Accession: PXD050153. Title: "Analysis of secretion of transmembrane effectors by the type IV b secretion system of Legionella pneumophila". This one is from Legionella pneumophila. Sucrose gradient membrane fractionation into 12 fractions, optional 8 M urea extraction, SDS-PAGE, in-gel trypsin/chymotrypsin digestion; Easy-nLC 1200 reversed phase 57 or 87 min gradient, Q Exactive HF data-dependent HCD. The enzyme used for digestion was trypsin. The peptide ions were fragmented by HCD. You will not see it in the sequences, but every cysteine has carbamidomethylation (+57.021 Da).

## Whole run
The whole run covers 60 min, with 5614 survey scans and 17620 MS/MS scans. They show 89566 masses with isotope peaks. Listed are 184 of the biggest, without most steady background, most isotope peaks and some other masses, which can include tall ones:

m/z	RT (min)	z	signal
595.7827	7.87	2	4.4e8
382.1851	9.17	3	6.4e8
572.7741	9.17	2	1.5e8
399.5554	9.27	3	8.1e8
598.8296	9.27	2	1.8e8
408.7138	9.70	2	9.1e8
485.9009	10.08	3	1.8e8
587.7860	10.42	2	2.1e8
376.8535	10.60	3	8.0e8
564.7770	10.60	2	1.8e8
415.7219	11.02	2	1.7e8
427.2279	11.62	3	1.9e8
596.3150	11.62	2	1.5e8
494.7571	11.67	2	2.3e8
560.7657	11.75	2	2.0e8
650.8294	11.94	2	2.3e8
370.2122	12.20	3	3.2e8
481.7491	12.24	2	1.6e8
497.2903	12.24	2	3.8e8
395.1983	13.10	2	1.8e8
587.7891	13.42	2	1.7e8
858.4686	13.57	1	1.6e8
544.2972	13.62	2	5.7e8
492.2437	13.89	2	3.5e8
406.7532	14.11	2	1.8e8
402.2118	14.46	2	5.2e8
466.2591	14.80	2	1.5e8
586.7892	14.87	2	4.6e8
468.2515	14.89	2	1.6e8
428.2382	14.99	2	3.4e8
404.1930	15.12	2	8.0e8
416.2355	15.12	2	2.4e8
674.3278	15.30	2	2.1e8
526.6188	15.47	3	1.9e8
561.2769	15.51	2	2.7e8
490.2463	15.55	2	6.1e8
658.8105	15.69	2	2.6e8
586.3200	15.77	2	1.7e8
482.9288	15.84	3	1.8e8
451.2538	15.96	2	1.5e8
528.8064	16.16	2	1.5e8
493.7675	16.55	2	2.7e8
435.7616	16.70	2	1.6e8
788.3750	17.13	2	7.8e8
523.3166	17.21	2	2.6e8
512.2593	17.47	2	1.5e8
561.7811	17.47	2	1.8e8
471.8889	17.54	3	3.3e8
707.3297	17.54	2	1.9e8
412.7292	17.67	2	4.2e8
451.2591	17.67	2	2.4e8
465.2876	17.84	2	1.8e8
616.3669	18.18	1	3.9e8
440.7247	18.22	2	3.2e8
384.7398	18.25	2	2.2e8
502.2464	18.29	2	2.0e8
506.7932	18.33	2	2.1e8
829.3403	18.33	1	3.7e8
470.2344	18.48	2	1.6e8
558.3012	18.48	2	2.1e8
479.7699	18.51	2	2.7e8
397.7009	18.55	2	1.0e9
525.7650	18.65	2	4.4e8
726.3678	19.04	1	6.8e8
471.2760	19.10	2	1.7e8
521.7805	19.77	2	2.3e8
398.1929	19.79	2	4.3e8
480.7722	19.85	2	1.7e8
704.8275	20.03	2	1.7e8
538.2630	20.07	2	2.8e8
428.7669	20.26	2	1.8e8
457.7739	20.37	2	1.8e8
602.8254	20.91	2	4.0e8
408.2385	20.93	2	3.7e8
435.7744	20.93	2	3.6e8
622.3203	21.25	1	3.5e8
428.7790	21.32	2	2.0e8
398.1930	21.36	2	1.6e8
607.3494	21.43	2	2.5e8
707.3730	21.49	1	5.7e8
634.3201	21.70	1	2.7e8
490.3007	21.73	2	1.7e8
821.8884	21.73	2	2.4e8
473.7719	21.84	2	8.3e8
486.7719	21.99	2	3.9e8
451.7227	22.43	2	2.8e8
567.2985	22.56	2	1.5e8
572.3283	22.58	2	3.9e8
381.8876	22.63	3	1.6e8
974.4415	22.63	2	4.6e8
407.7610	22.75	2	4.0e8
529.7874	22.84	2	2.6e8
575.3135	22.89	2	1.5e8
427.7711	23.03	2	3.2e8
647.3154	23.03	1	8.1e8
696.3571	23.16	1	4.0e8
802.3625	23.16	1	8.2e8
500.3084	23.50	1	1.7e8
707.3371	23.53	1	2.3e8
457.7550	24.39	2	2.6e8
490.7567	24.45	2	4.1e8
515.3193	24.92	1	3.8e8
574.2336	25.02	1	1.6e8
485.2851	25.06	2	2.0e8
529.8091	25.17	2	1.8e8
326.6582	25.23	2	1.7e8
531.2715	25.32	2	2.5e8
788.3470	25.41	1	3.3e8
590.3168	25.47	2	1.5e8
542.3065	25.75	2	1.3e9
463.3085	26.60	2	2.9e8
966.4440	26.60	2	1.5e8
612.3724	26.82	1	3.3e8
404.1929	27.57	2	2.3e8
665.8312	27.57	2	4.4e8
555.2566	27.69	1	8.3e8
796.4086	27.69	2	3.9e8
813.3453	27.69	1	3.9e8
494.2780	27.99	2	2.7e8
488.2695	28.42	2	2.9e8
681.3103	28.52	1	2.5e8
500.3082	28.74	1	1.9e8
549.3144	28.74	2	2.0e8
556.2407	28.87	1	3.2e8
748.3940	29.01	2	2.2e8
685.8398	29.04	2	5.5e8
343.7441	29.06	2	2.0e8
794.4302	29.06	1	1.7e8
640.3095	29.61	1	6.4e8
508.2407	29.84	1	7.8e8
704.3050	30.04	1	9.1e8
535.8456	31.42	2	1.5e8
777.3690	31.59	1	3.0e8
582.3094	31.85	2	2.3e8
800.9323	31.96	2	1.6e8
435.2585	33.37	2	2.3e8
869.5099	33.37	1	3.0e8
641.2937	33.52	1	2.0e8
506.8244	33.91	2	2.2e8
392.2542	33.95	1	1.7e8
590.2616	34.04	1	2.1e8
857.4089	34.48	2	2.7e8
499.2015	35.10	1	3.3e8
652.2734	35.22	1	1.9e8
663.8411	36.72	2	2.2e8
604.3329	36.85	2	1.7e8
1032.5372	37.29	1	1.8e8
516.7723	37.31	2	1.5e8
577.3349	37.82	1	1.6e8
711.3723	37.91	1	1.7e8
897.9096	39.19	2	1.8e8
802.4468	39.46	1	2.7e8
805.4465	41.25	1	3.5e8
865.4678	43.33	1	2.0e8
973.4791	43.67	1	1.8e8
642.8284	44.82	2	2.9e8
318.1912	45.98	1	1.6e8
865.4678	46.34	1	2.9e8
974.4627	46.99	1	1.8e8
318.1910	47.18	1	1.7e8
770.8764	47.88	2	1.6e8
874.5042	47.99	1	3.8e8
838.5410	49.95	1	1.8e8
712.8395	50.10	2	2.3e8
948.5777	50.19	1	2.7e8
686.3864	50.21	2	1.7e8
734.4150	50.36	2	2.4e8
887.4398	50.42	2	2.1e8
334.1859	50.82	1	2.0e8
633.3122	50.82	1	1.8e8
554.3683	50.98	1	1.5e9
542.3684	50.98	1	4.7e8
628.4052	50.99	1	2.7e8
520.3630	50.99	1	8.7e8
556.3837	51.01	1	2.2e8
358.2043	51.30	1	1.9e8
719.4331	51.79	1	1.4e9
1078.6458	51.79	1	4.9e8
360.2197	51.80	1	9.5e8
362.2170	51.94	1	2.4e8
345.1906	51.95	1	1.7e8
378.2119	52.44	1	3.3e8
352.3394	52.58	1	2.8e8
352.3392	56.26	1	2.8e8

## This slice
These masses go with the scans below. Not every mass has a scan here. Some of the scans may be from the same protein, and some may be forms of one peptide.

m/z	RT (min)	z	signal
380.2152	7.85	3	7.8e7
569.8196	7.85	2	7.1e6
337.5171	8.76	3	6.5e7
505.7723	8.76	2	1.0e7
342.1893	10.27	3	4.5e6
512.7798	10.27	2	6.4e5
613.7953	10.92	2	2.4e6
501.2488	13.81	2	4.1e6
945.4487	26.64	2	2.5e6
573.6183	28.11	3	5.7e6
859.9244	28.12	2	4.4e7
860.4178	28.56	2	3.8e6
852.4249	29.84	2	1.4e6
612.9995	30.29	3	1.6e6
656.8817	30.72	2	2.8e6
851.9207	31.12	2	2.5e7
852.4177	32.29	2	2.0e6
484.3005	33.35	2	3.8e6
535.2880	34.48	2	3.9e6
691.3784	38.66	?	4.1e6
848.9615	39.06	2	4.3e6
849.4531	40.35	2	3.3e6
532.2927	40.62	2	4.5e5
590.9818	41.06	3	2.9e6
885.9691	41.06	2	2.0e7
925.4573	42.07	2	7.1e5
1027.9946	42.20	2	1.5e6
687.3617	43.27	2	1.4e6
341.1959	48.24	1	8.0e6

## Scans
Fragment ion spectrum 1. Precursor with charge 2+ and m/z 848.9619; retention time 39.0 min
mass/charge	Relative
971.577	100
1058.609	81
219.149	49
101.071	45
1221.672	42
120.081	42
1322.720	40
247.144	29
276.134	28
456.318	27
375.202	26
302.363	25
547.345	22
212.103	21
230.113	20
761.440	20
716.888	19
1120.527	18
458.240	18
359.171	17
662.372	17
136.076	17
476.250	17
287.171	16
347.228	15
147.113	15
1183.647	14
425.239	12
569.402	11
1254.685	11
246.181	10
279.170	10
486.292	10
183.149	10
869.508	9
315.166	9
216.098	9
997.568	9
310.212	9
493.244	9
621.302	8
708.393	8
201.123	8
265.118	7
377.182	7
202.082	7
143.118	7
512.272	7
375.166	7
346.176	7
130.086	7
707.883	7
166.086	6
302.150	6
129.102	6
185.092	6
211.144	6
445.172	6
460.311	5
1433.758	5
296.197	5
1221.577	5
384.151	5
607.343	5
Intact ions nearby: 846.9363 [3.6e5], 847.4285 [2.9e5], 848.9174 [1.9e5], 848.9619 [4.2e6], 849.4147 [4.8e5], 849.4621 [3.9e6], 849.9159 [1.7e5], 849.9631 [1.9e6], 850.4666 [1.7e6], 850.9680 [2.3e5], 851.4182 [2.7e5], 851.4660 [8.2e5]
Assignments: y1 +K = 147.113, y2 +V = 246.181, y3 +T = 347.228, y4 +I = 460.311, y5 +S = 547.345, y6 +D = 662.372, y7 +V = 761.440, y9 +PI = 971.577, y9 2+ = 486.292, y10 +S = 1058.609, y11 +Y = 1221.672, y12 +T = 1322.720, b2 +VF = 247.144, b3 +Q = 375.202, b4 +T = 476.250, y1-H2O = 129.102, y1-NH3 = 130.086, y13-H2O 2+ = 716.888, b4-H2O = 458.240, b5-H2O = 621.302, a2 = 219.149, internal PI-CO = 183.149, internal SP = 185.092, internal SI = 201.123, internal PI = 211.144, internal QT-H2O = 212.103, internal QT = 230.113, internal TY = 265.118, internal FQ = 276.134, internal PIV = 310.212, internal FQT-H2O = 359.171, internal FQT = 377.182, internal PIVD = 425.239, internal PIVDS = 512.272, imm Q = 101.071, imm F = 120.081, imm Y = 136.076
Possible peptides:
1) VFQTYSPIVDSITVK	0.99
From: Large ribosomal subunit protein bL19 (rplS, Q5ZYH7)

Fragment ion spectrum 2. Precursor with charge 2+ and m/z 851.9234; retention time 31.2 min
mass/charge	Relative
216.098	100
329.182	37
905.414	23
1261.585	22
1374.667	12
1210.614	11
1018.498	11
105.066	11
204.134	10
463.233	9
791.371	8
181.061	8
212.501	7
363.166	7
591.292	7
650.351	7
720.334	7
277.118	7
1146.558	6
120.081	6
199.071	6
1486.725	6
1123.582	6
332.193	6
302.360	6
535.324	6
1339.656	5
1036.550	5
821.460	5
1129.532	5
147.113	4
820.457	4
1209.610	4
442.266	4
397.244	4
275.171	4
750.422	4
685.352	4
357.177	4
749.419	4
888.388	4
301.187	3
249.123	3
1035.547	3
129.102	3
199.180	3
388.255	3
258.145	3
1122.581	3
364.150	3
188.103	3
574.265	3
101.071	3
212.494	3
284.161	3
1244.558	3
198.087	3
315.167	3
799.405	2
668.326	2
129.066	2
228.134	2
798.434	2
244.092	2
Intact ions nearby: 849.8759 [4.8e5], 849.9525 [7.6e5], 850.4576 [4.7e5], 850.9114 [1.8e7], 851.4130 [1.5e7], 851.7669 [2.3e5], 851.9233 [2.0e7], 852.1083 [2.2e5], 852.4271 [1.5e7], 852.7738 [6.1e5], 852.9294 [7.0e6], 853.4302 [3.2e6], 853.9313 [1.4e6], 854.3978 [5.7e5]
Assignments: y1 +K = 147.113, y2 +G = 204.134, y3 +Q = 332.193, y4 +M = 463.233, y5 +Q = 591.292, y6 +E = 720.334, y7 +A = 791.371, y8 +N = 905.414, y9 +I = 1018.498, y10 +Q = 1146.558, y11 +D = 1261.585, y12 +I = 1374.667, b2 +TN = 216.098, b3 +I = 329.182, b4 +I = 442.266, b6 +DQ = 685.352, b7 +I = 798.434, y1-H2O = 129.102, y3-NH3 = 315.167, y5-NH3 = 574.265, y8-NH3 = 888.388, y10-NH3 = 1129.532, y11-NH3 = 1244.558, b2-H2O = 198.087, b2-NH3 = 199.071, b6-NH3 = 668.326, a2 = 188.103, a3 = 301.187, internal NI = 228.134, internal DQ = 244.092, internal IDQ = 357.177, imm Q = 101.071
Possible peptides:
1) TNIIDQINAEQMQGK	0.99
From: Large ribosomal subunit protein bL19 (rplS, Q5ZYH7)

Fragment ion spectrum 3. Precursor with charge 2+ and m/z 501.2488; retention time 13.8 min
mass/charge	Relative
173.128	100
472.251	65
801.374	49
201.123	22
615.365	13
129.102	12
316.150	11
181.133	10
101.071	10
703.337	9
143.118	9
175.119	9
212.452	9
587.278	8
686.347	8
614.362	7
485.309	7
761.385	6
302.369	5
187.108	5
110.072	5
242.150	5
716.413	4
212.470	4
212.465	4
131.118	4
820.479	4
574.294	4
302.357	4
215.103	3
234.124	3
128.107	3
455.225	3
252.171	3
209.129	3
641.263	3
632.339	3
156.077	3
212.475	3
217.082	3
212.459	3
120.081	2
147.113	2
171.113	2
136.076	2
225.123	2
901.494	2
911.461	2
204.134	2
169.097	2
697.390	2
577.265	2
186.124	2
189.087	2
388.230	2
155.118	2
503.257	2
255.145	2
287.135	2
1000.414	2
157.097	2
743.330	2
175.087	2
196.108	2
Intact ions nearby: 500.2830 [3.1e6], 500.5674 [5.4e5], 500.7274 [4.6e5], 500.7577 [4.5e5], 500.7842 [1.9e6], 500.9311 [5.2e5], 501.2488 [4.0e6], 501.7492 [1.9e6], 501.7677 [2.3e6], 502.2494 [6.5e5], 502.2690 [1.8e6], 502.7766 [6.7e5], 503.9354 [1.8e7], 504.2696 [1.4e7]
Assignments: y1 +R = 175.119, y4 +PAE = 472.251, y5 +D = 587.278, y6 +V = 686.347, y7 +D = 801.374, b2 +TV = 201.123, b3 +D = 316.150, y2-NH3 = 287.135, y4-NH3 = 455.225, a2 = 173.128, internal PA = 169.097, internal VD-CO = 187.108, internal VD = 215.103
Possible peptides:
1) TVDVDPAER	0.99
From: Phosphoenolpyruvate synthase (ppsA, A0A4T1E0E5)

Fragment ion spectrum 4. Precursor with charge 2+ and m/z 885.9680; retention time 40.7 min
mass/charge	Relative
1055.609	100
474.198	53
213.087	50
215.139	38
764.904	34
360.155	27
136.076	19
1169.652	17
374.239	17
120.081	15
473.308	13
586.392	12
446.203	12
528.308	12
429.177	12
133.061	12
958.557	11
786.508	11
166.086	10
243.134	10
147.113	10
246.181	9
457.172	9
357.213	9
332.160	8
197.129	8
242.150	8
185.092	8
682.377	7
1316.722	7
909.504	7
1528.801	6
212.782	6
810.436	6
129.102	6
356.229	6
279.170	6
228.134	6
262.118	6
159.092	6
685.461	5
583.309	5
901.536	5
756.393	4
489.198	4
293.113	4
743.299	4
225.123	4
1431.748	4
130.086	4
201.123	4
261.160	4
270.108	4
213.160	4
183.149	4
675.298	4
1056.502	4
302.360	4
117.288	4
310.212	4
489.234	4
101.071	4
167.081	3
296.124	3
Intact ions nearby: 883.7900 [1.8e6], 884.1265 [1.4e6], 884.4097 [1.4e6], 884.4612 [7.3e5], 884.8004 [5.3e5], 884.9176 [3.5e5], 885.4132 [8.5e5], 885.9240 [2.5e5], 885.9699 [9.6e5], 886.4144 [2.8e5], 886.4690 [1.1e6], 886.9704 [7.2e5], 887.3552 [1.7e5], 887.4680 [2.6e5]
Assignments: y1 +K = 147.113, y2 +V = 246.181, y3 +Q = 374.239, y4 +V = 473.308, y5 +L = 586.392, y6 +V = 685.461, y7 +T = 786.508, y8 +D = 901.536, y9 +G = 958.557, y10 +P = 1055.609, y10 2+ = 528.308, y11 +N = 1169.652, y12 +F = 1316.722, y13 +D = 1431.748, y14 +P = 1528.801, y14 2+ = 764.904, b2 +EI = 243.134, y1-H2O = 129.102, y1-NH3 = 130.086, y3-H2O = 356.229, y3-NH3 = 357.213, y14-NH3 2+ = 756.393, b2-H2O = 225.123, a2 = 215.139, internal PD-CO = 185.092, internal TV = 201.123, internal PD = 213.087, internal VL = 213.160, internal VQ = 228.134, internal FN = 262.118, internal PGD = 270.108, internal PDF = 360.155, internal PDFN = 474.198, internal PGDTVL = 583.309, imm Q = 101.071, imm F = 120.081
Possible peptides:
1) EIPDFNPGDTVLVQVK	0.99
From: Large ribosomal subunit protein bL19 (rplS, Q5ZYH7)

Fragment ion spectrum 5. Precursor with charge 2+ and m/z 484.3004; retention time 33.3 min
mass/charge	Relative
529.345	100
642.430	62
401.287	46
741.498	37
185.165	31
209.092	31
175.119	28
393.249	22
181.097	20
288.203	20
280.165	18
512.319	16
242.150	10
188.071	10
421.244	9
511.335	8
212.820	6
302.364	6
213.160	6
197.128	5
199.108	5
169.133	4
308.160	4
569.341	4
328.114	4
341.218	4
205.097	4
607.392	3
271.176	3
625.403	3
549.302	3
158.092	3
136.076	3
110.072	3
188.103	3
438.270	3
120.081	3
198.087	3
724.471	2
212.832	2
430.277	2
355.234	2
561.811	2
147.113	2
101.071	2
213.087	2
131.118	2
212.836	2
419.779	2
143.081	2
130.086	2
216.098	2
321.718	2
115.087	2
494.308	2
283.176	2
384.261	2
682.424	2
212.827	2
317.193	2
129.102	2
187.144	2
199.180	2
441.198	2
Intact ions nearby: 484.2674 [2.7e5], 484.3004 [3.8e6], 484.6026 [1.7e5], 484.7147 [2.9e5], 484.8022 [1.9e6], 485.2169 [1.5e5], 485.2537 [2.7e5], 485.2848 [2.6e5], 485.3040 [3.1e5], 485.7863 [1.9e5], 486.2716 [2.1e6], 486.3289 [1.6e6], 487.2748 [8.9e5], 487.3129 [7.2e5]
Assignments: y1 +R = 175.119, y2 +L = 288.203, y3 +L = 401.287, y4 +Q = 529.345, y5 +I = 642.430, y5 2+ = 321.718, y6 +V = 741.498, y7 2+ +P = 419.779, y1-NH3 = 158.092, y2-NH3 = 271.176, y3-NH3 = 384.261, y4-H2O = 511.335, y4-NH3 = 512.319, y5-NH3 = 625.403, y6-NH3 = 724.471, b2-H2O = 209.092, b3-H2O = 308.160, b4-H2O = 421.244, b5-H2O = 549.302, a2 = 199.108, internal PV-CO = 169.133, internal VI-CO = 185.165, internal PV = 197.128, internal VI = 213.160, internal IQ = 242.150, internal VIQ = 341.218, internal IQL = 355.234, internal PVIQ = 438.270, imm Q = 101.071
Possible peptides:
1) EPVIQLLR	0.99
From: Lysosomal dipeptide transporter MFSD1 (JBJ86_07470, A0AAN5PJ14)

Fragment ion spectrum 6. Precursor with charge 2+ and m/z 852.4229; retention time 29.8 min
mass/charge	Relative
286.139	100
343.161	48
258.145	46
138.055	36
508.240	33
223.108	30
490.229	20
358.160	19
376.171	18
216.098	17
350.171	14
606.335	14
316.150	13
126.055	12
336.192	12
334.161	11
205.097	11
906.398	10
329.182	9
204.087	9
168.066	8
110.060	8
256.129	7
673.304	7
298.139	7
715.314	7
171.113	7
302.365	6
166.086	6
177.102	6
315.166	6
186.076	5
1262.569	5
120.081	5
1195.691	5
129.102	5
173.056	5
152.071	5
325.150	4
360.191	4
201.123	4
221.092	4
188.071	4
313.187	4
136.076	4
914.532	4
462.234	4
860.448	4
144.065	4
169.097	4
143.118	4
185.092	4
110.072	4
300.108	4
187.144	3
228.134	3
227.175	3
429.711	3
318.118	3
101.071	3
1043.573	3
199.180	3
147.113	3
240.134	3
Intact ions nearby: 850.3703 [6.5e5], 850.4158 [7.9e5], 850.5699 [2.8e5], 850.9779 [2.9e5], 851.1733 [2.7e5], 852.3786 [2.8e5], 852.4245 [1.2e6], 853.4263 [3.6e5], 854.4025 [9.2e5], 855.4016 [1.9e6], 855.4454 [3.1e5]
Assignments: none
Possible peptides: unidentified

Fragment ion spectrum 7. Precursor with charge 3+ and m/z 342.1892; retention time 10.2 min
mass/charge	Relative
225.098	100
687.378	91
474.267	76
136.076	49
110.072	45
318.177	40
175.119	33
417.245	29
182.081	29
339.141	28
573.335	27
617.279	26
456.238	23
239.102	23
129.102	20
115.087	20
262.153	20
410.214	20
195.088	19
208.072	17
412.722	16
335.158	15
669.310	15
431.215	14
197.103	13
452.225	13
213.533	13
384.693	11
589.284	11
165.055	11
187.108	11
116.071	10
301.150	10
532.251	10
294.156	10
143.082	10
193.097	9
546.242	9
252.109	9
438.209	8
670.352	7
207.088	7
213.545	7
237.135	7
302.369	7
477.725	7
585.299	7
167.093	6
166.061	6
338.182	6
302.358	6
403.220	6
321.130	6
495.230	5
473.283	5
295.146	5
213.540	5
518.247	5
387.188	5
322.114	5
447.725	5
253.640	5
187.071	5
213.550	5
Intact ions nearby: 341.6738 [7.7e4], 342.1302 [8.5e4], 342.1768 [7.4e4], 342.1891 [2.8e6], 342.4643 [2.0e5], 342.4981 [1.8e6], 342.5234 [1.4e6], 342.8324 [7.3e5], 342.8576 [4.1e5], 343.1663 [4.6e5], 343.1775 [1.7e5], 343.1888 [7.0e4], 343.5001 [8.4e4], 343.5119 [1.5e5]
Assignments: y1 +R = 175.119, y2 +E[+14.0157] = 318.177, y3 +V = 417.245, y4 +G = 474.267, y5 +V = 573.335, y6 +N = 687.378, y7 2+ +H = 412.722, y8 2+ +S = 456.238, b3 +ISH = 338.182, b4 +N = 452.225, y2-NH3 = 301.150, y6-NH3 = 670.352, y8-NH3 2+ = 447.725, internal SHN-H2O = 321.130, internal SHN = 339.141, internal SHNV = 438.209, imm H = 110.072
Possible peptides:
1) ISHNVGVE[+14.0157]R	0.90
From: Large ribosomal subunit protein bL19 (rplS, Q5ZYH7)

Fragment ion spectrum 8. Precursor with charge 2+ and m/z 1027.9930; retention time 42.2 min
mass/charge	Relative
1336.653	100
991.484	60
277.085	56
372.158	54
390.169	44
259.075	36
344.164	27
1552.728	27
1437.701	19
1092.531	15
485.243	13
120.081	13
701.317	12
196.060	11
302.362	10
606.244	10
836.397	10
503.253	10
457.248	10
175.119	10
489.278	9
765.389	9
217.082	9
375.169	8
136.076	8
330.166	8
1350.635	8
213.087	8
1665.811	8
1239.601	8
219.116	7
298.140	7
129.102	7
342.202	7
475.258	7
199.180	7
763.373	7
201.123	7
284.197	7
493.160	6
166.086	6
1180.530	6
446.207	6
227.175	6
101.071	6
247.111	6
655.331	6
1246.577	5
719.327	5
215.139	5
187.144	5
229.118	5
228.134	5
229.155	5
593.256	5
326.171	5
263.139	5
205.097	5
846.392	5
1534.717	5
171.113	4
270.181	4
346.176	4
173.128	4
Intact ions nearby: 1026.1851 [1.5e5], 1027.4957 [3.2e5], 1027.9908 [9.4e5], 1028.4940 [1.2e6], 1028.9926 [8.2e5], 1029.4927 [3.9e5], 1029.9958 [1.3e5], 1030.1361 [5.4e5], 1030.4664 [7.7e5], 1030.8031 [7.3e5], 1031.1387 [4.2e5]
Assignments: y1 +R = 175.119, y4 +QSV = 489.278, y6 +FE = 765.389, y8 +PE = 991.484, y9 +T = 1092.531, y10 +F = 1239.601, y11 +P = 1336.653, y12 +T = 1437.701, y13 +D = 1552.728, y14 +I = 1665.811, b2 +EM[+15.9949] = 277.085, b3 +I = 390.169, b4 +I = 503.253, b6 +DT = 719.327, y13-H2O = 1534.717, b2-CH4SO = 213.087, b2-H2O = 259.075, b3-CH4SO = 326.171, b3-H2O = 372.158, b4-H2O = 485.243, b6-CH4SO = 655.331, b6-H2O = 701.317, a4 = 475.258, internal II-CO = 199.180, internal ID-CO = 201.123, internal DT = 217.082, internal II = 227.175, internal ID = 229.118, internal IDT = 330.166, internal IID = 342.202, internal TPF = 346.176, imm Q = 101.071, imm F = 120.081
Possible peptides:
1) EM[+15.9949]IIDTPFTPEFEQSVR	0.99
From: Phosphoenolpyruvate synthase (ppsA, A0A4T1E0E5)

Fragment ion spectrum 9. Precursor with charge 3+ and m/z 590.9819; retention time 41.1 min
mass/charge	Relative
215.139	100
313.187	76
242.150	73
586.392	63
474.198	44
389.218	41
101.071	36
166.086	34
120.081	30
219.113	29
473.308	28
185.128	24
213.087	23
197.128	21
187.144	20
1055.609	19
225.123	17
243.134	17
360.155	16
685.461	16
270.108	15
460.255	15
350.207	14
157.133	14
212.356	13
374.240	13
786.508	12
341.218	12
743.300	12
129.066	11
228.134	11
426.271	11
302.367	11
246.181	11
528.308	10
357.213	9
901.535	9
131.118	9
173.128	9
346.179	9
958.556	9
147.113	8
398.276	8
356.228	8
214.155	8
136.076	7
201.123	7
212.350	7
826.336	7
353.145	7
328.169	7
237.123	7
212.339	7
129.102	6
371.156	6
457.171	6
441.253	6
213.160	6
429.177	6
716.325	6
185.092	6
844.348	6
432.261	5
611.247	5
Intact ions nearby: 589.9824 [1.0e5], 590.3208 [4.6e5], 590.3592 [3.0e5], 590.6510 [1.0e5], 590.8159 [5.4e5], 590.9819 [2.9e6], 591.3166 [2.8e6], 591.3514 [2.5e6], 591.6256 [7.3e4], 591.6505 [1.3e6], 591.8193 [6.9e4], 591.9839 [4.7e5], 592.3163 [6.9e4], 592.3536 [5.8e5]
The same neutral mass as scan 4, in a different charge state and at about the same time. Shared peaks include that scan's y4, y5, y6, y7, y8, y9, y10 and y10 2+.
Assignments: y1 +K = 147.113, y2 +V = 246.181, y3 +Q = 374.240, y4 +V = 473.308, y5 +L = 586.392, y6 +V = 685.461, y7 +T = 786.508, y8 +D = 901.535, y9 +G = 958.556, y10 +P = 1055.609, y10 2+ = 528.308, b2 +EI = 243.134, b6 = 716.325, y1-H2O = 129.102, y3-H2O = 356.228, y3-NH3 = 357.213, b2-H2O = 225.123, a2 = 215.139, internal PGD = 270.108, internal LVQ = 341.218, internal PDF = 360.155, internal PGDT = 371.156, internal PDFN = 474.198, imm Q = 101.071, imm F = 120.081
Possible peptides:
1) EIPDFNPGDTVLVQVK	0.99
From: Large ribosomal subunit protein bL19 (rplS, Q5ZYH7)

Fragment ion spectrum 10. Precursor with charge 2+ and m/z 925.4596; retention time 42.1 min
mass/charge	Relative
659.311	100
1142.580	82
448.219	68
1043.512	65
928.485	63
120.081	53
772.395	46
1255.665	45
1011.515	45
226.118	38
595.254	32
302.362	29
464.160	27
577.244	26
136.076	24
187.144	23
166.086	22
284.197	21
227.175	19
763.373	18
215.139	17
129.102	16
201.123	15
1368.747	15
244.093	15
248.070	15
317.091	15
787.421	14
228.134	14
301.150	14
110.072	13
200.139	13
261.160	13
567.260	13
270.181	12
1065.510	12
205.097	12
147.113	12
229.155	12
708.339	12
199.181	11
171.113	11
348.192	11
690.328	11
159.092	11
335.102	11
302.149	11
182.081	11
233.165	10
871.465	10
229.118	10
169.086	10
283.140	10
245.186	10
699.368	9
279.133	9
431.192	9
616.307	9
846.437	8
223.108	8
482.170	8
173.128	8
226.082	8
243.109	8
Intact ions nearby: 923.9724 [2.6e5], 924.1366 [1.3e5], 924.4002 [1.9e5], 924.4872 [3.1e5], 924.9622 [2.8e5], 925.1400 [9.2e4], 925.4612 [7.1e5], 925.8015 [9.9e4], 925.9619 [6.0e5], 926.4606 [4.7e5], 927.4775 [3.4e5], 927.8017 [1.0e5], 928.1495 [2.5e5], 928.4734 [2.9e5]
Assignments: y6 = 659.311, y7 +L = 772.395, y8 +V = 871.465, y9 +G = 928.485, y10 +D = 1043.512, y11 +V = 1142.580, y12 +I = 1255.665, y13 +L = 1368.747, b2 +SC = 248.070, b3 +S = 335.102, b4 +F = 482.170, b5 +L = 595.254, b6 +I = 708.339, b3-H2O = 317.091, b4-H2O = 464.160, b5-H2O = 577.244, b6-H2O = 690.328, a5 = 567.260, internal LI-CO = 199.181, internal NE-H2O = 226.082, internal LI = 227.175, internal FL-CO = 233.165, internal NE = 244.093, internal FL = 261.160, internal GVL = 270.181, internal SFL = 348.192, imm F = 120.081
Possible peptides:
1) SCSFLIVDGVLPSNEGR	0.99
From: Alanine--tRNA ligase (alaS, Q5ZUJ9)

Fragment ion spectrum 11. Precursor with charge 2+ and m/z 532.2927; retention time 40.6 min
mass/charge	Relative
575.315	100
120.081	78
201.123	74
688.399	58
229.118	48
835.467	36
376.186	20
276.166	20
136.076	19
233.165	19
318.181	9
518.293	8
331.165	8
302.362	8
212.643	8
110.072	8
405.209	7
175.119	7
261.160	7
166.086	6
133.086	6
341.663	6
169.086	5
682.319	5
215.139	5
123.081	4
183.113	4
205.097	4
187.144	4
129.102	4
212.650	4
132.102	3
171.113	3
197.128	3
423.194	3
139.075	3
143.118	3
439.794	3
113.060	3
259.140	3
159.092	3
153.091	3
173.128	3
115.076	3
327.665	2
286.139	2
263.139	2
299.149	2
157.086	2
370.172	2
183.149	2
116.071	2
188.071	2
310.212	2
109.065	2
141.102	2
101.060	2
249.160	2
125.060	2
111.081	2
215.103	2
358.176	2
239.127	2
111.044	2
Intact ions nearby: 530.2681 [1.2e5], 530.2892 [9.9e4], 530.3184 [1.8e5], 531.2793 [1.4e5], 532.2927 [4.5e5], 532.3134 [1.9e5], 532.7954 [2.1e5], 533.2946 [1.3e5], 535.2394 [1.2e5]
Assignments: y1 +R = 175.119, y2 +T = 276.166, y3 +E = 405.209, y4 +L = 518.293, y5 +G = 575.315, y6 +L = 688.399, y7 +F = 835.467, b2 +DL = 229.118, b3 +F = 376.186, y2-NH3 = 259.140, b3-H2O = 358.176, a2 = 201.123, internal LG-CO = 143.118, internal LG = 171.113, internal LF-CO = 233.165, internal LF = 261.160, internal FLG = 318.181, imm F = 120.081
Possible peptides:
1) DLFLGLETR	0.99
From: Alanine--tRNA ligase (alaS, Q5ZUJ9)

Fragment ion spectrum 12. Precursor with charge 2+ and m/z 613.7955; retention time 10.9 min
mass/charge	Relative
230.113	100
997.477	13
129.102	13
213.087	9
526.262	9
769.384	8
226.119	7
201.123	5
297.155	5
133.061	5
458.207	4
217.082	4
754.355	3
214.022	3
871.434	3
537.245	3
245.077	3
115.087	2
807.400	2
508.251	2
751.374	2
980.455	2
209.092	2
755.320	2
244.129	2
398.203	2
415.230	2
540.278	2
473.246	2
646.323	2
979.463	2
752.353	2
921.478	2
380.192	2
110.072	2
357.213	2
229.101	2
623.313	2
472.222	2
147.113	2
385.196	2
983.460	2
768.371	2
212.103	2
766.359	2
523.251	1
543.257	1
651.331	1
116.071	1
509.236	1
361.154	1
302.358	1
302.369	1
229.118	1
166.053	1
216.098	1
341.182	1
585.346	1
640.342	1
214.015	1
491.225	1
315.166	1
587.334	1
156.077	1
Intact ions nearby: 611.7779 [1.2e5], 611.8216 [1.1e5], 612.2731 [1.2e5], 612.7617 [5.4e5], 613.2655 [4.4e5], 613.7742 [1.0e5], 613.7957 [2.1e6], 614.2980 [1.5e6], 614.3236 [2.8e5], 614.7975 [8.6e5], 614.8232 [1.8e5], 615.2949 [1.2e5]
Assignments: y1 +N = 133.061, y2 +P = 230.113, y3 +M = 361.154, y4 +P = 458.207, y9 = 983.460, b2 +DK = 244.129, b3 +P = 341.182, b5 +AQ = 540.278, b7 +TQ = 769.384, b7 2+ = 385.196, b9 +PM = 997.477, y2-H2O = 212.103, y2-NH3 = 213.087, b2-H2O = 226.119, b5-NH3 = 523.251, b6-H2O = 623.313, b7-H2O = 751.374, b7-NH3 = 752.353, b9-H2O = 979.463, b9-NH3 = 980.455, internal PM = 229.101, internal PAQ = 297.155, internal PAQT = 398.203, internal PAQTQ = 526.262
Possible peptides:
1) DKPAQTQPMPN	0.98
From: Lysosomal dipeptide transporter MFSD1 (JBJ86_07470, A0AAN5PJ14)

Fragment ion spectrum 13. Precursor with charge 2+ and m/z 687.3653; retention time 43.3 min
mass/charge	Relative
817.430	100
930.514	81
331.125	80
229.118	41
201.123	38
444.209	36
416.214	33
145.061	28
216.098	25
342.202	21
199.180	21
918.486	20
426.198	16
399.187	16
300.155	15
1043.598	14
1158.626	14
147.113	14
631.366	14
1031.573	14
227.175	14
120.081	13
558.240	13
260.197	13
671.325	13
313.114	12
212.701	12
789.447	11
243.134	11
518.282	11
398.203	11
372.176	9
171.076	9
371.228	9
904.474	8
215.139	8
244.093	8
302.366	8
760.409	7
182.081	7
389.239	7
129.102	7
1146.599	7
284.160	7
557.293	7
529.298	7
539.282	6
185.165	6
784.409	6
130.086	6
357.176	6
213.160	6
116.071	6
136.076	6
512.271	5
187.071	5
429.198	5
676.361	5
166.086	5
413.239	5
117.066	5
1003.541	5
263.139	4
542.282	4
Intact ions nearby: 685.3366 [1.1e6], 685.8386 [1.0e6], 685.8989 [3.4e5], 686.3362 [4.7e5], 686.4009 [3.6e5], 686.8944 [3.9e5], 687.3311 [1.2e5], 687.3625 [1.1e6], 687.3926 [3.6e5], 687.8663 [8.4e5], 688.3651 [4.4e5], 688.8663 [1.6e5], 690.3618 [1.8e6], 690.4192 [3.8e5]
Assignments: y1 +K = 147.113, y2 +I = 260.197, y3 +E = 389.239, y4 +E = 518.282, y5 +I = 631.366, y6 +E = 760.409, y7 +G = 817.430, y8 +L = 930.514, y9 +I = 1043.598, y10 +D = 1158.626, b2 +SG = 145.061, b3 +A = 216.098, b4 +D = 331.125, b5 +I = 444.209, b6 +L = 557.293, y1-H2O = 129.102, y1-NH3 = 130.086, y3-H2O = 371.228, b4-H2O = 313.114, b5-H2O = 426.198, b6-H2O = 539.282, a2 = 117.066, a5 = 416.214, a6 = 529.298, internal AD = 187.071, internal IL-CO = 199.180, internal DI-CO = 201.123, internal EI-CO = 215.139, internal IL = 227.175, internal DI = 229.118, internal EI = 243.134, internal GAD = 244.093, internal ADI = 300.155, internal DIL = 342.202, internal GADI = 357.176, internal EIE = 372.176, internal ADIL = 413.239, internal GEIE = 429.198
Possible peptides:
1) SGADILGEIEEIK	0.99
From: Alanine--tRNA ligase (alaS, Q5ZUJ9)

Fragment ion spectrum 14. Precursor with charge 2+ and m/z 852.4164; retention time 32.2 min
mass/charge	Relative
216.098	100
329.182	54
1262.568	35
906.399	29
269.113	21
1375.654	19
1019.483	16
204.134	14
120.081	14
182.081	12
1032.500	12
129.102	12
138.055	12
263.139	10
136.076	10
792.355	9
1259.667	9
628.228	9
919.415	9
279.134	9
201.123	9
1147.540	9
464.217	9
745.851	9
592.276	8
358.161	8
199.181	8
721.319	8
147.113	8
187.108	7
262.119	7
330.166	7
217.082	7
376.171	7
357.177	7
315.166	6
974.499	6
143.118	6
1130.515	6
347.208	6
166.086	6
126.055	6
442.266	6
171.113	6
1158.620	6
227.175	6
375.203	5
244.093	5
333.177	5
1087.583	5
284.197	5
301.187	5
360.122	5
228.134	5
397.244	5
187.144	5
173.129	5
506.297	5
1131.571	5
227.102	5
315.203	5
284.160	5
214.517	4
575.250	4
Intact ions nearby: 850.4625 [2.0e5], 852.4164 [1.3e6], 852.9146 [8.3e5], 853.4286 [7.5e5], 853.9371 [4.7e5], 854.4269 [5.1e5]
Relative to scan 2, the neutral mass is about 0.99 Da heavier. Recurring here: scan 2's b2, b3, b4, y1 and y2. Moved by the same mass: that scan's y3 to 333.177, y4 to 464.217, y5 to 592.276, y6 to 721.319, y7 to 792.355.
Assignments: y1 +K = 147.113, y2 +G = 204.134, y3 +Q[+0.9840] = 333.177, y4 +M = 464.217, y5 +Q = 592.276, y6 +E = 721.319, y7 +A = 792.355, y8 +N = 906.399, y9 +I = 1019.483, y10 +Q = 1147.540, y11 +D = 1262.568, y12 +I = 1375.654, b2 +TN = 216.098, b3 +I = 329.182, b4 +I = 442.266, y1-H2O = 129.102, y2-NH3 = 187.108, y3-H2O = 315.166, y5-NH3 = 575.250, y10-NH3 = 1130.515, a3 = 301.187, internal II-CO = 199.181, internal II = 227.175, internal NI = 228.134, internal DQ = 244.093, internal IDQ = 357.177
Possible peptides:
1) TNIIDQINAEQMQ[+0.9840]GK	0.99
From: Large ribosomal subunit protein bL19 (rplS, Q5ZYH7)

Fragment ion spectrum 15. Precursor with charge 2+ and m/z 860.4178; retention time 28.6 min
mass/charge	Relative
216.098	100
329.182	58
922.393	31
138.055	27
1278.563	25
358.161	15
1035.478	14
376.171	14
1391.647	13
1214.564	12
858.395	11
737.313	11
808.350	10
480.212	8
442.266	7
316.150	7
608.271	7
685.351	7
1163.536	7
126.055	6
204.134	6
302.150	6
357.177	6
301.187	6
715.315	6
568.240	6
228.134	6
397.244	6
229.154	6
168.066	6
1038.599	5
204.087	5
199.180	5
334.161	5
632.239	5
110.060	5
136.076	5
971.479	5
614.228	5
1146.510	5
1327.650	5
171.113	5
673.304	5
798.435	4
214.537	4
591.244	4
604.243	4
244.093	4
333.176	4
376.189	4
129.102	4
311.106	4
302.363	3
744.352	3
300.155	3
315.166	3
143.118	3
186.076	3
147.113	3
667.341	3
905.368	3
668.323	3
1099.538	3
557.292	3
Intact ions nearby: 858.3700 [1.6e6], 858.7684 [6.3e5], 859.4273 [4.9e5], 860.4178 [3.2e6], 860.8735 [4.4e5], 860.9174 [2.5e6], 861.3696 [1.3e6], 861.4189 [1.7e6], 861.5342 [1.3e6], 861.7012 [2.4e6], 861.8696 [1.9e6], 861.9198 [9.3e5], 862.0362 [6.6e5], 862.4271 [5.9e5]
Compared with scan 14, this peptide measures about 16.00 Da heavier. Recurring here: that scan's b2, b3, b4, y1, y2 and y3. Shifted by that mass: scan 14's y4 to 480.212, y5 to 608.271, y6 to 737.313, y7 to 808.350, y8 to 922.393.
Assignments: y1 +K = 147.113, y2 +G = 204.134, y3 +Q[+0.9840] = 333.176, y4 +M[+15.9949] = 480.212, y5 +Q = 608.271, y6 +E = 737.313, y7 +A = 808.350, y8 +N = 922.393, y9 +I = 1035.478, y10 +Q = 1163.536, y11 +D = 1278.563, y12 +I = 1391.647, b2 +TN = 216.098, b3 +I = 329.182, b4 +I = 442.266, b5 +D = 557.292, b6 +Q = 685.351, b7 +I = 798.435, y1-H2O = 129.102, y3-H2O = 315.166, y3-NH3 = 316.150, y5-NH3 = 591.244, y8-CH4SO = 858.395, y8-NH3 = 905.368, y9-CH4SO = 971.479, y10-CH4SO = 1099.538, y10-NH3 = 1146.510, y11-CH4SO = 1214.564, y12-CH4SO = 1327.650, y13-NH3 2+ = 744.352, b6-H2O = 667.341, b6-NH3 = 668.323, a3 = 301.187, internal NI = 228.134, internal DQ = 244.093, internal IDQ = 357.177
Possible peptides:
1) TNIIDQINAEQM[+15.9949]Q[+0.9840]GK	0.99
From: Large ribosomal subunit protein bL19 (rplS, Q5ZYH7)

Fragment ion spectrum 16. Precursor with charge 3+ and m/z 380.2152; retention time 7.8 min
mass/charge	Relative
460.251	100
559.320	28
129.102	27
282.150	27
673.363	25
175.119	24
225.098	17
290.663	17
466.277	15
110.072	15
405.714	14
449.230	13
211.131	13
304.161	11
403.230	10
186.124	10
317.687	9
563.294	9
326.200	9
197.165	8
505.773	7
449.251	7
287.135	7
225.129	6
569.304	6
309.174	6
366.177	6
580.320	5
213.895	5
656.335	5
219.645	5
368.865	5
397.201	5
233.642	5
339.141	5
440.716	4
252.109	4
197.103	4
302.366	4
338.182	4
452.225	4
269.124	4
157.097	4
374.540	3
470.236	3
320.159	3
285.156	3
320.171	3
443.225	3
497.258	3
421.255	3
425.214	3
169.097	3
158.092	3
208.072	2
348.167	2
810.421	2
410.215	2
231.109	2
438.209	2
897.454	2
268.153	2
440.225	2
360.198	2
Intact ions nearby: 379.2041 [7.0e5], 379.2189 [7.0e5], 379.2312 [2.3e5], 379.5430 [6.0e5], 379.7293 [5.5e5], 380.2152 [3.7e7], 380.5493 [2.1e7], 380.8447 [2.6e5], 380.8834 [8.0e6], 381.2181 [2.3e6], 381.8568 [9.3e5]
Assignments: y1 +R = 175.119, y2 +E = 304.161, y3 +V = 403.230, y4 +G = 460.251, y5 +V = 559.320, y6 +N = 673.363, y7 +H = 810.421, y7 2+ = 405.714, y8 +S = 897.454, y8 2+ = 449.230, y9 2+ +I = 505.773, b4 = 466.277, b4 2+ = 233.642, b5 +N = 580.320, b5 2+ = 290.663, y1-NH3 = 158.092, y2-NH3 = 287.135, y4-NH3 = 443.225, y6-NH3 = 656.335, y7-NH3 2+ = 397.201, y8-H2O 2+ = 440.225, y8-NH3 2+ = 440.716, y9-NH3 2+ = 497.258, b4-NH3 = 449.251, b4-NH3 2+ = 225.129, b5-NH3 = 563.294, b5-NH3 2+ = 282.150, b7-NH3 2+ = 360.198, parent-NH3 3+ = 374.540, internal VG-CO = 129.102, internal VG = 157.097, internal SH-CO = 197.103, internal SH = 225.098, internal HN = 252.109, internal ISH-H2O = 320.171, internal ISH = 338.182, internal SHN = 339.141, internal SHNV = 438.209, internal ISHN = 452.225, imm H = 110.072
Possible peptides:
1) KISHNVGVER	0.99
From: Large ribosomal subunit protein bL19 (rplS, Q5ZYH7)

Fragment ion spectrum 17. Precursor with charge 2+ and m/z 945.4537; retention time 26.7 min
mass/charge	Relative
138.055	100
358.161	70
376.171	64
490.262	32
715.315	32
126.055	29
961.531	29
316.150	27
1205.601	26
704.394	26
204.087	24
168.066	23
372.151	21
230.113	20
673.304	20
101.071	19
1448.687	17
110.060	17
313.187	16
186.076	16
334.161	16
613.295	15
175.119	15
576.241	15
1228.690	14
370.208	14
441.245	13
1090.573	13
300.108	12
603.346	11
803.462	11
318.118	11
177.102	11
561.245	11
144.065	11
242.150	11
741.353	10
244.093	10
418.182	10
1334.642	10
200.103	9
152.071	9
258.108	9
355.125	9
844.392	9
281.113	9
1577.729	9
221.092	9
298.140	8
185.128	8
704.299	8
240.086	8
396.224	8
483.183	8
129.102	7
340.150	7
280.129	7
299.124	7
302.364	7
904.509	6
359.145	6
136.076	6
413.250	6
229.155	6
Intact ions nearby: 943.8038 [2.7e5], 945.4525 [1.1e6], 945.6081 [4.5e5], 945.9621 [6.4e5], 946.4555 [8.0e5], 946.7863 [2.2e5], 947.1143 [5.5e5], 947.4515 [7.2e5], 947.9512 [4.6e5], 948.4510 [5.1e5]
Assignments: y1 +R = 175.119, y4 +LSD = 490.262, y5 +I = 603.346, y6 +T = 704.394, y7 +V = 803.462, y8 +T = 904.509, y9 +G = 961.531, y10 +E = 1090.573, y11 +D = 1205.601, y12 +E = 1334.642, y13 +N = 1448.687, y14 +E = 1577.729, b2 +IA = 185.128, b3 +Q = 313.187, y15-H2O 2+ = 844.392, internal LSD-H2O = 298.140, internal LSD = 316.150, internal QEN = 372.151, imm Q = 101.071
Possible peptides:
1) IAQENEDEGTVTILSDR	0.90
From: DNA starvation/stationary phase protection protein (dps, A0A129F132)

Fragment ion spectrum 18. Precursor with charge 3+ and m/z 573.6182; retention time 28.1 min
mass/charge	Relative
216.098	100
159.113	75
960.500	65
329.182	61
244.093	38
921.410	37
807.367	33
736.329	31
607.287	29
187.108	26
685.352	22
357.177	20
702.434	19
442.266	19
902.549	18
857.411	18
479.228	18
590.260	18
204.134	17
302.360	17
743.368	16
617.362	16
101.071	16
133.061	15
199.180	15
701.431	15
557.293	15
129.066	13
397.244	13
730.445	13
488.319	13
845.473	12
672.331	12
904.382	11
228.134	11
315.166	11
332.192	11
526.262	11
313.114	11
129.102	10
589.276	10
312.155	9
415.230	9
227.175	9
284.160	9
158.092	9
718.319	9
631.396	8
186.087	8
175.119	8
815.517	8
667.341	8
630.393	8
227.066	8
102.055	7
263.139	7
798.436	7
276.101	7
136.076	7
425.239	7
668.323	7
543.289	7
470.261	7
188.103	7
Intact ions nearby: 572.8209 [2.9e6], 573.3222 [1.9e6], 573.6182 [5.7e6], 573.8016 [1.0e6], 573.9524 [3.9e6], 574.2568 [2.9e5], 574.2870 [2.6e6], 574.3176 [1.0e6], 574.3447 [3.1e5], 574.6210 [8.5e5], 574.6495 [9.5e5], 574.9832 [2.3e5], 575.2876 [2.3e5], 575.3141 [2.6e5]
Against scan 15, the neutral mass is about 0.99 Da lighter. Shared peaks include that scan's b2, b3, b4, b5, b6, b7 and y2. Moved by the same mass: scan 15's y3 to 332.192, y4 to 479.228, y5 to 607.287, y6 to 736.329, y7 to 807.367.
Assignments: y2 +GK = 204.134, y3 +Q = 332.192, y4 +M[+15.9949] = 479.228, y5 +Q = 607.287, y6 +E = 736.329, y7 +A = 807.367, y8 +N = 921.410, b2 +TN = 216.098, b3 +I = 329.182, b4 +I = 442.266, b5 +D = 557.293, b6 +Q = 685.352, b7 +I = 798.436, y1-H2O = 129.102, y2-NH3 = 187.108, y3-NH3 = 315.166, y4-CH4SO = 415.230, y5-CH4SO = 543.289, y5-NH3 = 590.260, y6-CH4SO = 672.331, y6-H2O = 718.319, y8-CH4SO = 857.411, y8-NH3 = 904.382, y13-H2O 2+ = 743.368, b3-NH3 = 312.155, b4-NH3 = 425.239, b6-H2O = 667.341, b6-NH3 = 668.323, a2 = 188.103, internal NA-CO = 158.092, internal NA = 186.087, internal II-CO = 199.180, internal II = 227.175, internal NI = 228.134, internal DQ = 244.093, internal QM[+15.9949] = 276.101, internal IDQ = 357.177, internal IIDQ = 470.261, imm Q = 101.071, imm E = 102.055
Possible peptides:
1) TNIIDQINAEQM[+15.9949]QGK	0.99
From: Large ribosomal subunit protein bL19 (rplS, Q5ZYH7)

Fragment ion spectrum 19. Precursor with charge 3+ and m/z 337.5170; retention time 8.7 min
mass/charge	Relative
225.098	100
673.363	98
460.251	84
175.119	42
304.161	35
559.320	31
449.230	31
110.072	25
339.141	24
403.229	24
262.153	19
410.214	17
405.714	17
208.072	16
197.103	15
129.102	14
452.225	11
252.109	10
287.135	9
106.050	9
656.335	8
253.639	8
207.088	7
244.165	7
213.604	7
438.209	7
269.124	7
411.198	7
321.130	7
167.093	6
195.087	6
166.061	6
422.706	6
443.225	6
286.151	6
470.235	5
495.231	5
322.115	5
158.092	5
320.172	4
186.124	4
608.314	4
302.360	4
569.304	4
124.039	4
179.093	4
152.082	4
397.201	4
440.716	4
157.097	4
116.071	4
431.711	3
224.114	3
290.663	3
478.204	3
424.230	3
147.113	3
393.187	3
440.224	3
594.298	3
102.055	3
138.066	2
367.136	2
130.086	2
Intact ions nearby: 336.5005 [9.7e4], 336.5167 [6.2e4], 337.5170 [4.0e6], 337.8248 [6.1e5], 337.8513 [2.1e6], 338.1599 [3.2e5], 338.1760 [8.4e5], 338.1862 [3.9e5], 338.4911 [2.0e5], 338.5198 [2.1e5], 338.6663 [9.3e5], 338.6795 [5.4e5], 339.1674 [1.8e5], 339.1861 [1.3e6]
Against scan 7, this peptide measures about 14.02 Da lighter. Recurring here: that scan's b4 and y1. Moved by the same mass: scan 7's y2 to 304.161, y3 to 403.229, y4 to 460.251, y5 to 559.320, y6 to 673.363.
Assignments: y1 +R = 175.119, y2 +E = 304.161, y3 +V = 403.229, y4 +G = 460.251, y5 +V = 559.320, y6 +N = 673.363, y7 2+ +H = 405.714, y8 2+ +S = 449.230, b4 = 452.225, b6 +VG = 608.314, y1-NH3 = 158.092, y2-H2O = 286.151, y2-NH3 = 287.135, y4-NH3 = 443.225, y6-NH3 = 656.335, y7-NH3 2+ = 397.201, y8-H2O 2+ = 440.224, y8-NH3 2+ = 440.716, b3-H2O = 320.172, a4 = 424.230, internal VG-CO = 129.102, internal VG = 157.097, internal SH-CO = 197.103, internal SH-H2O = 207.088, internal HN-CO = 224.114, internal SH = 225.098, internal HN = 252.109, internal SHN-H2O = 321.130, internal SHN = 339.141, internal SHNV = 438.209, imm E = 102.055, imm H = 110.072
Possible peptides:
1) ISHNVGVER	0.99
From: Large ribosomal subunit protein bL19 (rplS, Q5ZYH7)

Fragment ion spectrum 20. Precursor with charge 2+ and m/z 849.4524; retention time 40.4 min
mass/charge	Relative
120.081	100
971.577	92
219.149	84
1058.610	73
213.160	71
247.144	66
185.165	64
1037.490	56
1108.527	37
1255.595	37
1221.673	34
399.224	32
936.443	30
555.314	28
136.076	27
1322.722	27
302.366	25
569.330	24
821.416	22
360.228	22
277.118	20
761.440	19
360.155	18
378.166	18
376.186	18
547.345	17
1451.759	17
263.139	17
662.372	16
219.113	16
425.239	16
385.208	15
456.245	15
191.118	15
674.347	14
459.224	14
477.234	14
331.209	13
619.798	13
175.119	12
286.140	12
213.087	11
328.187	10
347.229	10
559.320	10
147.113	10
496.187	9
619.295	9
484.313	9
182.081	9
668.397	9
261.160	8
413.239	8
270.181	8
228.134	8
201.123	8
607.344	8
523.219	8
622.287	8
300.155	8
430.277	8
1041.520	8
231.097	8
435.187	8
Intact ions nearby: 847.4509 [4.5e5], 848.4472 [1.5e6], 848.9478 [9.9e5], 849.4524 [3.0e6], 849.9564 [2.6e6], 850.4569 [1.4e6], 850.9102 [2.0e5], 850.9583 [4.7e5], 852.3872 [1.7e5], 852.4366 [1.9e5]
Relative to scan 1, this peptide measures about 0.98 Da heavier. Shared peaks include scan 1's y3, y5, y6, y7, y9, y10, y11 and y12. Moved by the same mass: that scan's b3 to 376.186, b4 to 477.234.
Assignments: y1 +K = 147.113, y3 +TV = 347.229, y5 +SI = 547.345, y6 +D = 662.372, y7 +V = 761.440, y9 +PI = 971.577, y10 +S = 1058.610, y11 +Y = 1221.673, y12 +T = 1322.722, y13 +Q[+0.9840] = 1451.759, b2 +VF = 247.144, b3 +Q[+0.9840] = 376.186, b4 +T = 477.234, b4-H2O = 459.224, b5-H2O = 622.287, a2 = 219.149, internal IV-CO = 185.165, internal SI = 201.123, internal Q[+0.9840]T-H2O = 213.087, internal IV = 213.160, internal Q[+0.9840]T = 231.097, internal FQ[+0.9840] = 277.118, internal IVD = 328.187, internal FQ[+0.9840]T-H2O = 360.155, internal FQ[+0.9840]T = 378.166, internal PIVD = 425.239, imm F = 120.081, imm Y = 136.076
Possible peptides:
1) VFQ[+0.9840]TYSPIVDSITVK	0.99
From: Large ribosomal subunit protein bL19 (rplS, Q5ZYH7)

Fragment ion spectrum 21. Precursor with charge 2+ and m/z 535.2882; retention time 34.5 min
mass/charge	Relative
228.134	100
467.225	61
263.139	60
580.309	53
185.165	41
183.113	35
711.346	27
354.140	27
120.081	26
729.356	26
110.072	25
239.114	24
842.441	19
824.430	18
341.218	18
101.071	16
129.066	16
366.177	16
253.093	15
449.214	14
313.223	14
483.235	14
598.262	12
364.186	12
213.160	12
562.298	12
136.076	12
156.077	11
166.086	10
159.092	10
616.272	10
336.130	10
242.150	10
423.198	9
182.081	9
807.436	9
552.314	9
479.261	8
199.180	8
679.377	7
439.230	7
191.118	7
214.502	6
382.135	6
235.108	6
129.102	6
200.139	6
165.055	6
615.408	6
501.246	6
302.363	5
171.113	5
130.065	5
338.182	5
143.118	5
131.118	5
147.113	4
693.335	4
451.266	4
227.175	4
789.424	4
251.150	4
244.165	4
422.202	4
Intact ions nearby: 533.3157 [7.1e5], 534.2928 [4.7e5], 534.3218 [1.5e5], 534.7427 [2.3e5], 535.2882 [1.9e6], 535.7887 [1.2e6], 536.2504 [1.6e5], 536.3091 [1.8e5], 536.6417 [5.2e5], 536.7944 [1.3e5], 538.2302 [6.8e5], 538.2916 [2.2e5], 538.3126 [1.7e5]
Assignments: y1 +F = 166.086, y2 +P = 263.139, y3 +T = 364.186, y4 +H = 501.246, y5 +D = 616.272, y6 +L = 729.356, y7 +I = 842.441, b2 +GA = 129.066, b3 +V = 228.134, b4 +I = 341.218, b8 = 807.436, y4-H2O = 483.235, y5-H2O = 598.262, y6-H2O = 711.346, y7-H2O = 824.430, b8-H2O = 789.424, a2 = 101.071, a3 = 200.139, a4 = 313.223, internal AV-CO = 143.118, internal AV = 171.113, internal VI-CO = 185.165, internal IL-CO = 199.180, internal VI = 213.160, internal IL = 227.175, internal HT = 239.114, internal DH = 253.093, internal DHT-H2O = 336.130, internal DHT = 354.140, internal LDH = 366.177, internal LDHT = 467.225, internal ILDH = 479.261, imm H = 110.072, imm F = 120.081
Possible peptides:
1) GAVILDHTPF	0.99
From: Alanine--tRNA ligase (alaS, Q5ZUJ9)

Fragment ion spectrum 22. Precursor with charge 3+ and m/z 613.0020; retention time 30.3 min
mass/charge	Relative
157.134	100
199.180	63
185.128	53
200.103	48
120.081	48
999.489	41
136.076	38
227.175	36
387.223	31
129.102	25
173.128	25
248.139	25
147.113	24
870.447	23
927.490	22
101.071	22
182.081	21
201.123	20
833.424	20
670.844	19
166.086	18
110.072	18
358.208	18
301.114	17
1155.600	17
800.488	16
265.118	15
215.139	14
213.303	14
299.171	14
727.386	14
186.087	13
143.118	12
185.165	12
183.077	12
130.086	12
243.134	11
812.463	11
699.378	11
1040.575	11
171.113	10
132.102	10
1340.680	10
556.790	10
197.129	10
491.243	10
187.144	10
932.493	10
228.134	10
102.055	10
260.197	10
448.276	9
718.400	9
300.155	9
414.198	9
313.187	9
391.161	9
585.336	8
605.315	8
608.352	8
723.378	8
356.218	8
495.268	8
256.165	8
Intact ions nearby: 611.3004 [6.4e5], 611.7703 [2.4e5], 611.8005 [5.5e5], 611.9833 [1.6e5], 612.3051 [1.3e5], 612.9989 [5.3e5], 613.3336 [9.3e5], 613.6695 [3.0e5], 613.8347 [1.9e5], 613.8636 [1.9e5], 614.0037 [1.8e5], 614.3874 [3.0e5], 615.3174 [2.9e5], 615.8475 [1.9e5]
Assignments: y1 +K = 147.113, y2 +L = 260.197, y4 +TS = 448.276, y5 +H = 585.336, y6 +N = 699.378, y7 +L = 812.463, y8 +D = 927.490, y9 +I = 1040.575, y10 +D = 1155.600, y12 +GQ = 1340.680, y12 2+ = 670.844, y13 2+ +L = 727.386, b2 +AI = 185.128, b3 +A = 256.165, y1-H2O = 129.102, y1-NH3 = 130.086, a2 = 157.134, internal QLG = 299.171, internal GQD = 301.114, internal IAQ = 313.187, internal LGQD = 414.198, imm Q = 101.071, imm H = 110.072
Possible peptides:
1) AIAQLGQDIDLNHTSLK	0.99
From: Alanine--tRNA ligase (alaS, Q5ZUJ9)

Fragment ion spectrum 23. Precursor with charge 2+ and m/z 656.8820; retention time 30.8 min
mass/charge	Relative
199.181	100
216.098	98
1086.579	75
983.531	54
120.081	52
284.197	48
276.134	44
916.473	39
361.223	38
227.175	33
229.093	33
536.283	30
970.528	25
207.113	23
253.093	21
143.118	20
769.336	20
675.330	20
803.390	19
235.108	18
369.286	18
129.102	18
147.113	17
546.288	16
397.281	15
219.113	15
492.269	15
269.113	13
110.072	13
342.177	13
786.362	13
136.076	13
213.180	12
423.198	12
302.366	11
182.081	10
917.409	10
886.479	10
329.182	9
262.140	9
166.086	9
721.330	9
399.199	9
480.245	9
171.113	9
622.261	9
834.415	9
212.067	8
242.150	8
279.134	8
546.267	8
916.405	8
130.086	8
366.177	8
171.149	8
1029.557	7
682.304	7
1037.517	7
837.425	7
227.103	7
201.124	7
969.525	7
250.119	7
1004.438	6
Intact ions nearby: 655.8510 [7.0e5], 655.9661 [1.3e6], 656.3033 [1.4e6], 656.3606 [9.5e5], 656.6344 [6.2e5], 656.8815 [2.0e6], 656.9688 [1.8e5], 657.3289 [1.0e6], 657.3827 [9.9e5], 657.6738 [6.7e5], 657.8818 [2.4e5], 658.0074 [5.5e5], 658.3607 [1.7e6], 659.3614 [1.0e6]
Assignments: y1 +K = 147.113, y5 = 546.288, y6 +E = 675.330, y7 +Q = 803.390, y8 +L = 916.473, y9 +L = 1029.557, y10 +G = 1086.579, b2 +II = 227.175, b3 +G = 284.197, b4 +L = 397.281, y1-H2O = 129.102, y1-NH3 = 130.086, y7-NH3 = 786.362, a2 = 199.181, a4 = 369.286
Possible peptides:
1) IIGLLQEGNEVK	0.90
From: Alanine--tRNA ligase (alaS, Q5ZUJ9)

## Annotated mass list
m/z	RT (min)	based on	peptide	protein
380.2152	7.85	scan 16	KISHNVGVER	rplS
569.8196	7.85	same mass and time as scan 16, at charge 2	KISHNVGVER	rplS
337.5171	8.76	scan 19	ISHNVGVER	rplS
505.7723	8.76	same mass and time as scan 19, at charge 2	ISHNVGVER	rplS
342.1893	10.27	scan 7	ISHNVGVE[+14.0157]R	rplS
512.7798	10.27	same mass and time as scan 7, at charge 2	ISHNVGVE[+14.0157]R	rplS
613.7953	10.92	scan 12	DKPAQTQPMPN	Lysosomal dipeptide transporter MFSD1 (A0AAN5PJ14)
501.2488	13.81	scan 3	TVDVDPAER	ppsA
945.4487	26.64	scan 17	IAQENEDEGTVTILSDR	dps
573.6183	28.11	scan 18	TNIIDQINAEQM[+15.9949]QGK	rplS
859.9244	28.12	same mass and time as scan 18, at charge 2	TNIIDQINAEQM[+15.9949]QGK	rplS
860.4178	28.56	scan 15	TNIIDQINAEQM[+15.9949]Q[+0.9840]GK	rplS
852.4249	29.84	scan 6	unlabelled	-
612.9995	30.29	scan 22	AIAQLGQDIDLNHTSLK	alaS
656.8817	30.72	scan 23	IIGLLQEGNEVK	alaS
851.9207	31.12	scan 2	TNIIDQINAEQMQGK	rplS
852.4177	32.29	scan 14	TNIIDQINAEQMQ[+0.9840]GK	rplS
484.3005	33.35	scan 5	EPVIQLLR	Lysosomal dipeptide transporter MFSD1 (A0AAN5PJ14)
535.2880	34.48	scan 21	GAVILDHTPF	alaS
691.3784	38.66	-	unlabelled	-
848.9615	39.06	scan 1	VFQTYSPIVDSITVK	rplS
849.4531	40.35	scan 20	VFQ[+0.9840]TYSPIVDSITVK	rplS
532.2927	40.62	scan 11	DLFLGLETR	alaS
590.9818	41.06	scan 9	EIPDFNPGDTVLVQVK	rplS
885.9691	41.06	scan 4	EIPDFNPGDTVLVQVK	rplS
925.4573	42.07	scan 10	SCSFLIVDGVLPSNEGR	alaS
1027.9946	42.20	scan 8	EM[+15.9949]IIDTPFTPEFEQSVR	ppsA
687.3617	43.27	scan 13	SGADILGEIEEIK	alaS
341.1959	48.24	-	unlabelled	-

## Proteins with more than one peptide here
- Scans 1, 2, 4, 7, 9, 14, 15, 16, 18, 19 and 20: 5 peptides of Large ribosomal subunit protein bL19 (rplS, Q5ZYH7). These scans cover residues 2-32 and 64-88 of its 121 residues.
- Scans 3 and 8: 2 peptides of Phosphoenolpyruvate synthase (ppsA, A0A4T1E0E5). These scans cover residues 90-106 and 280-288 of its 795 residues.
- Scans 5 and 12: 2 peptides of Lysosomal dipeptide transporter MFSD1 (JBJ86_07470, A0AAN5PJ14). These scans cover residues 195-205 and 208-215 of its 426 residues.
- Scans 10, 11, 13, 21, 22 and 23: 6 peptides of Alanine--tRNA ligase (alaS, Q5ZUJ9). These scans cover residues 47-55, 255-271, 279-295, 459-470, 478-487 and 746-758 of its 860 residues.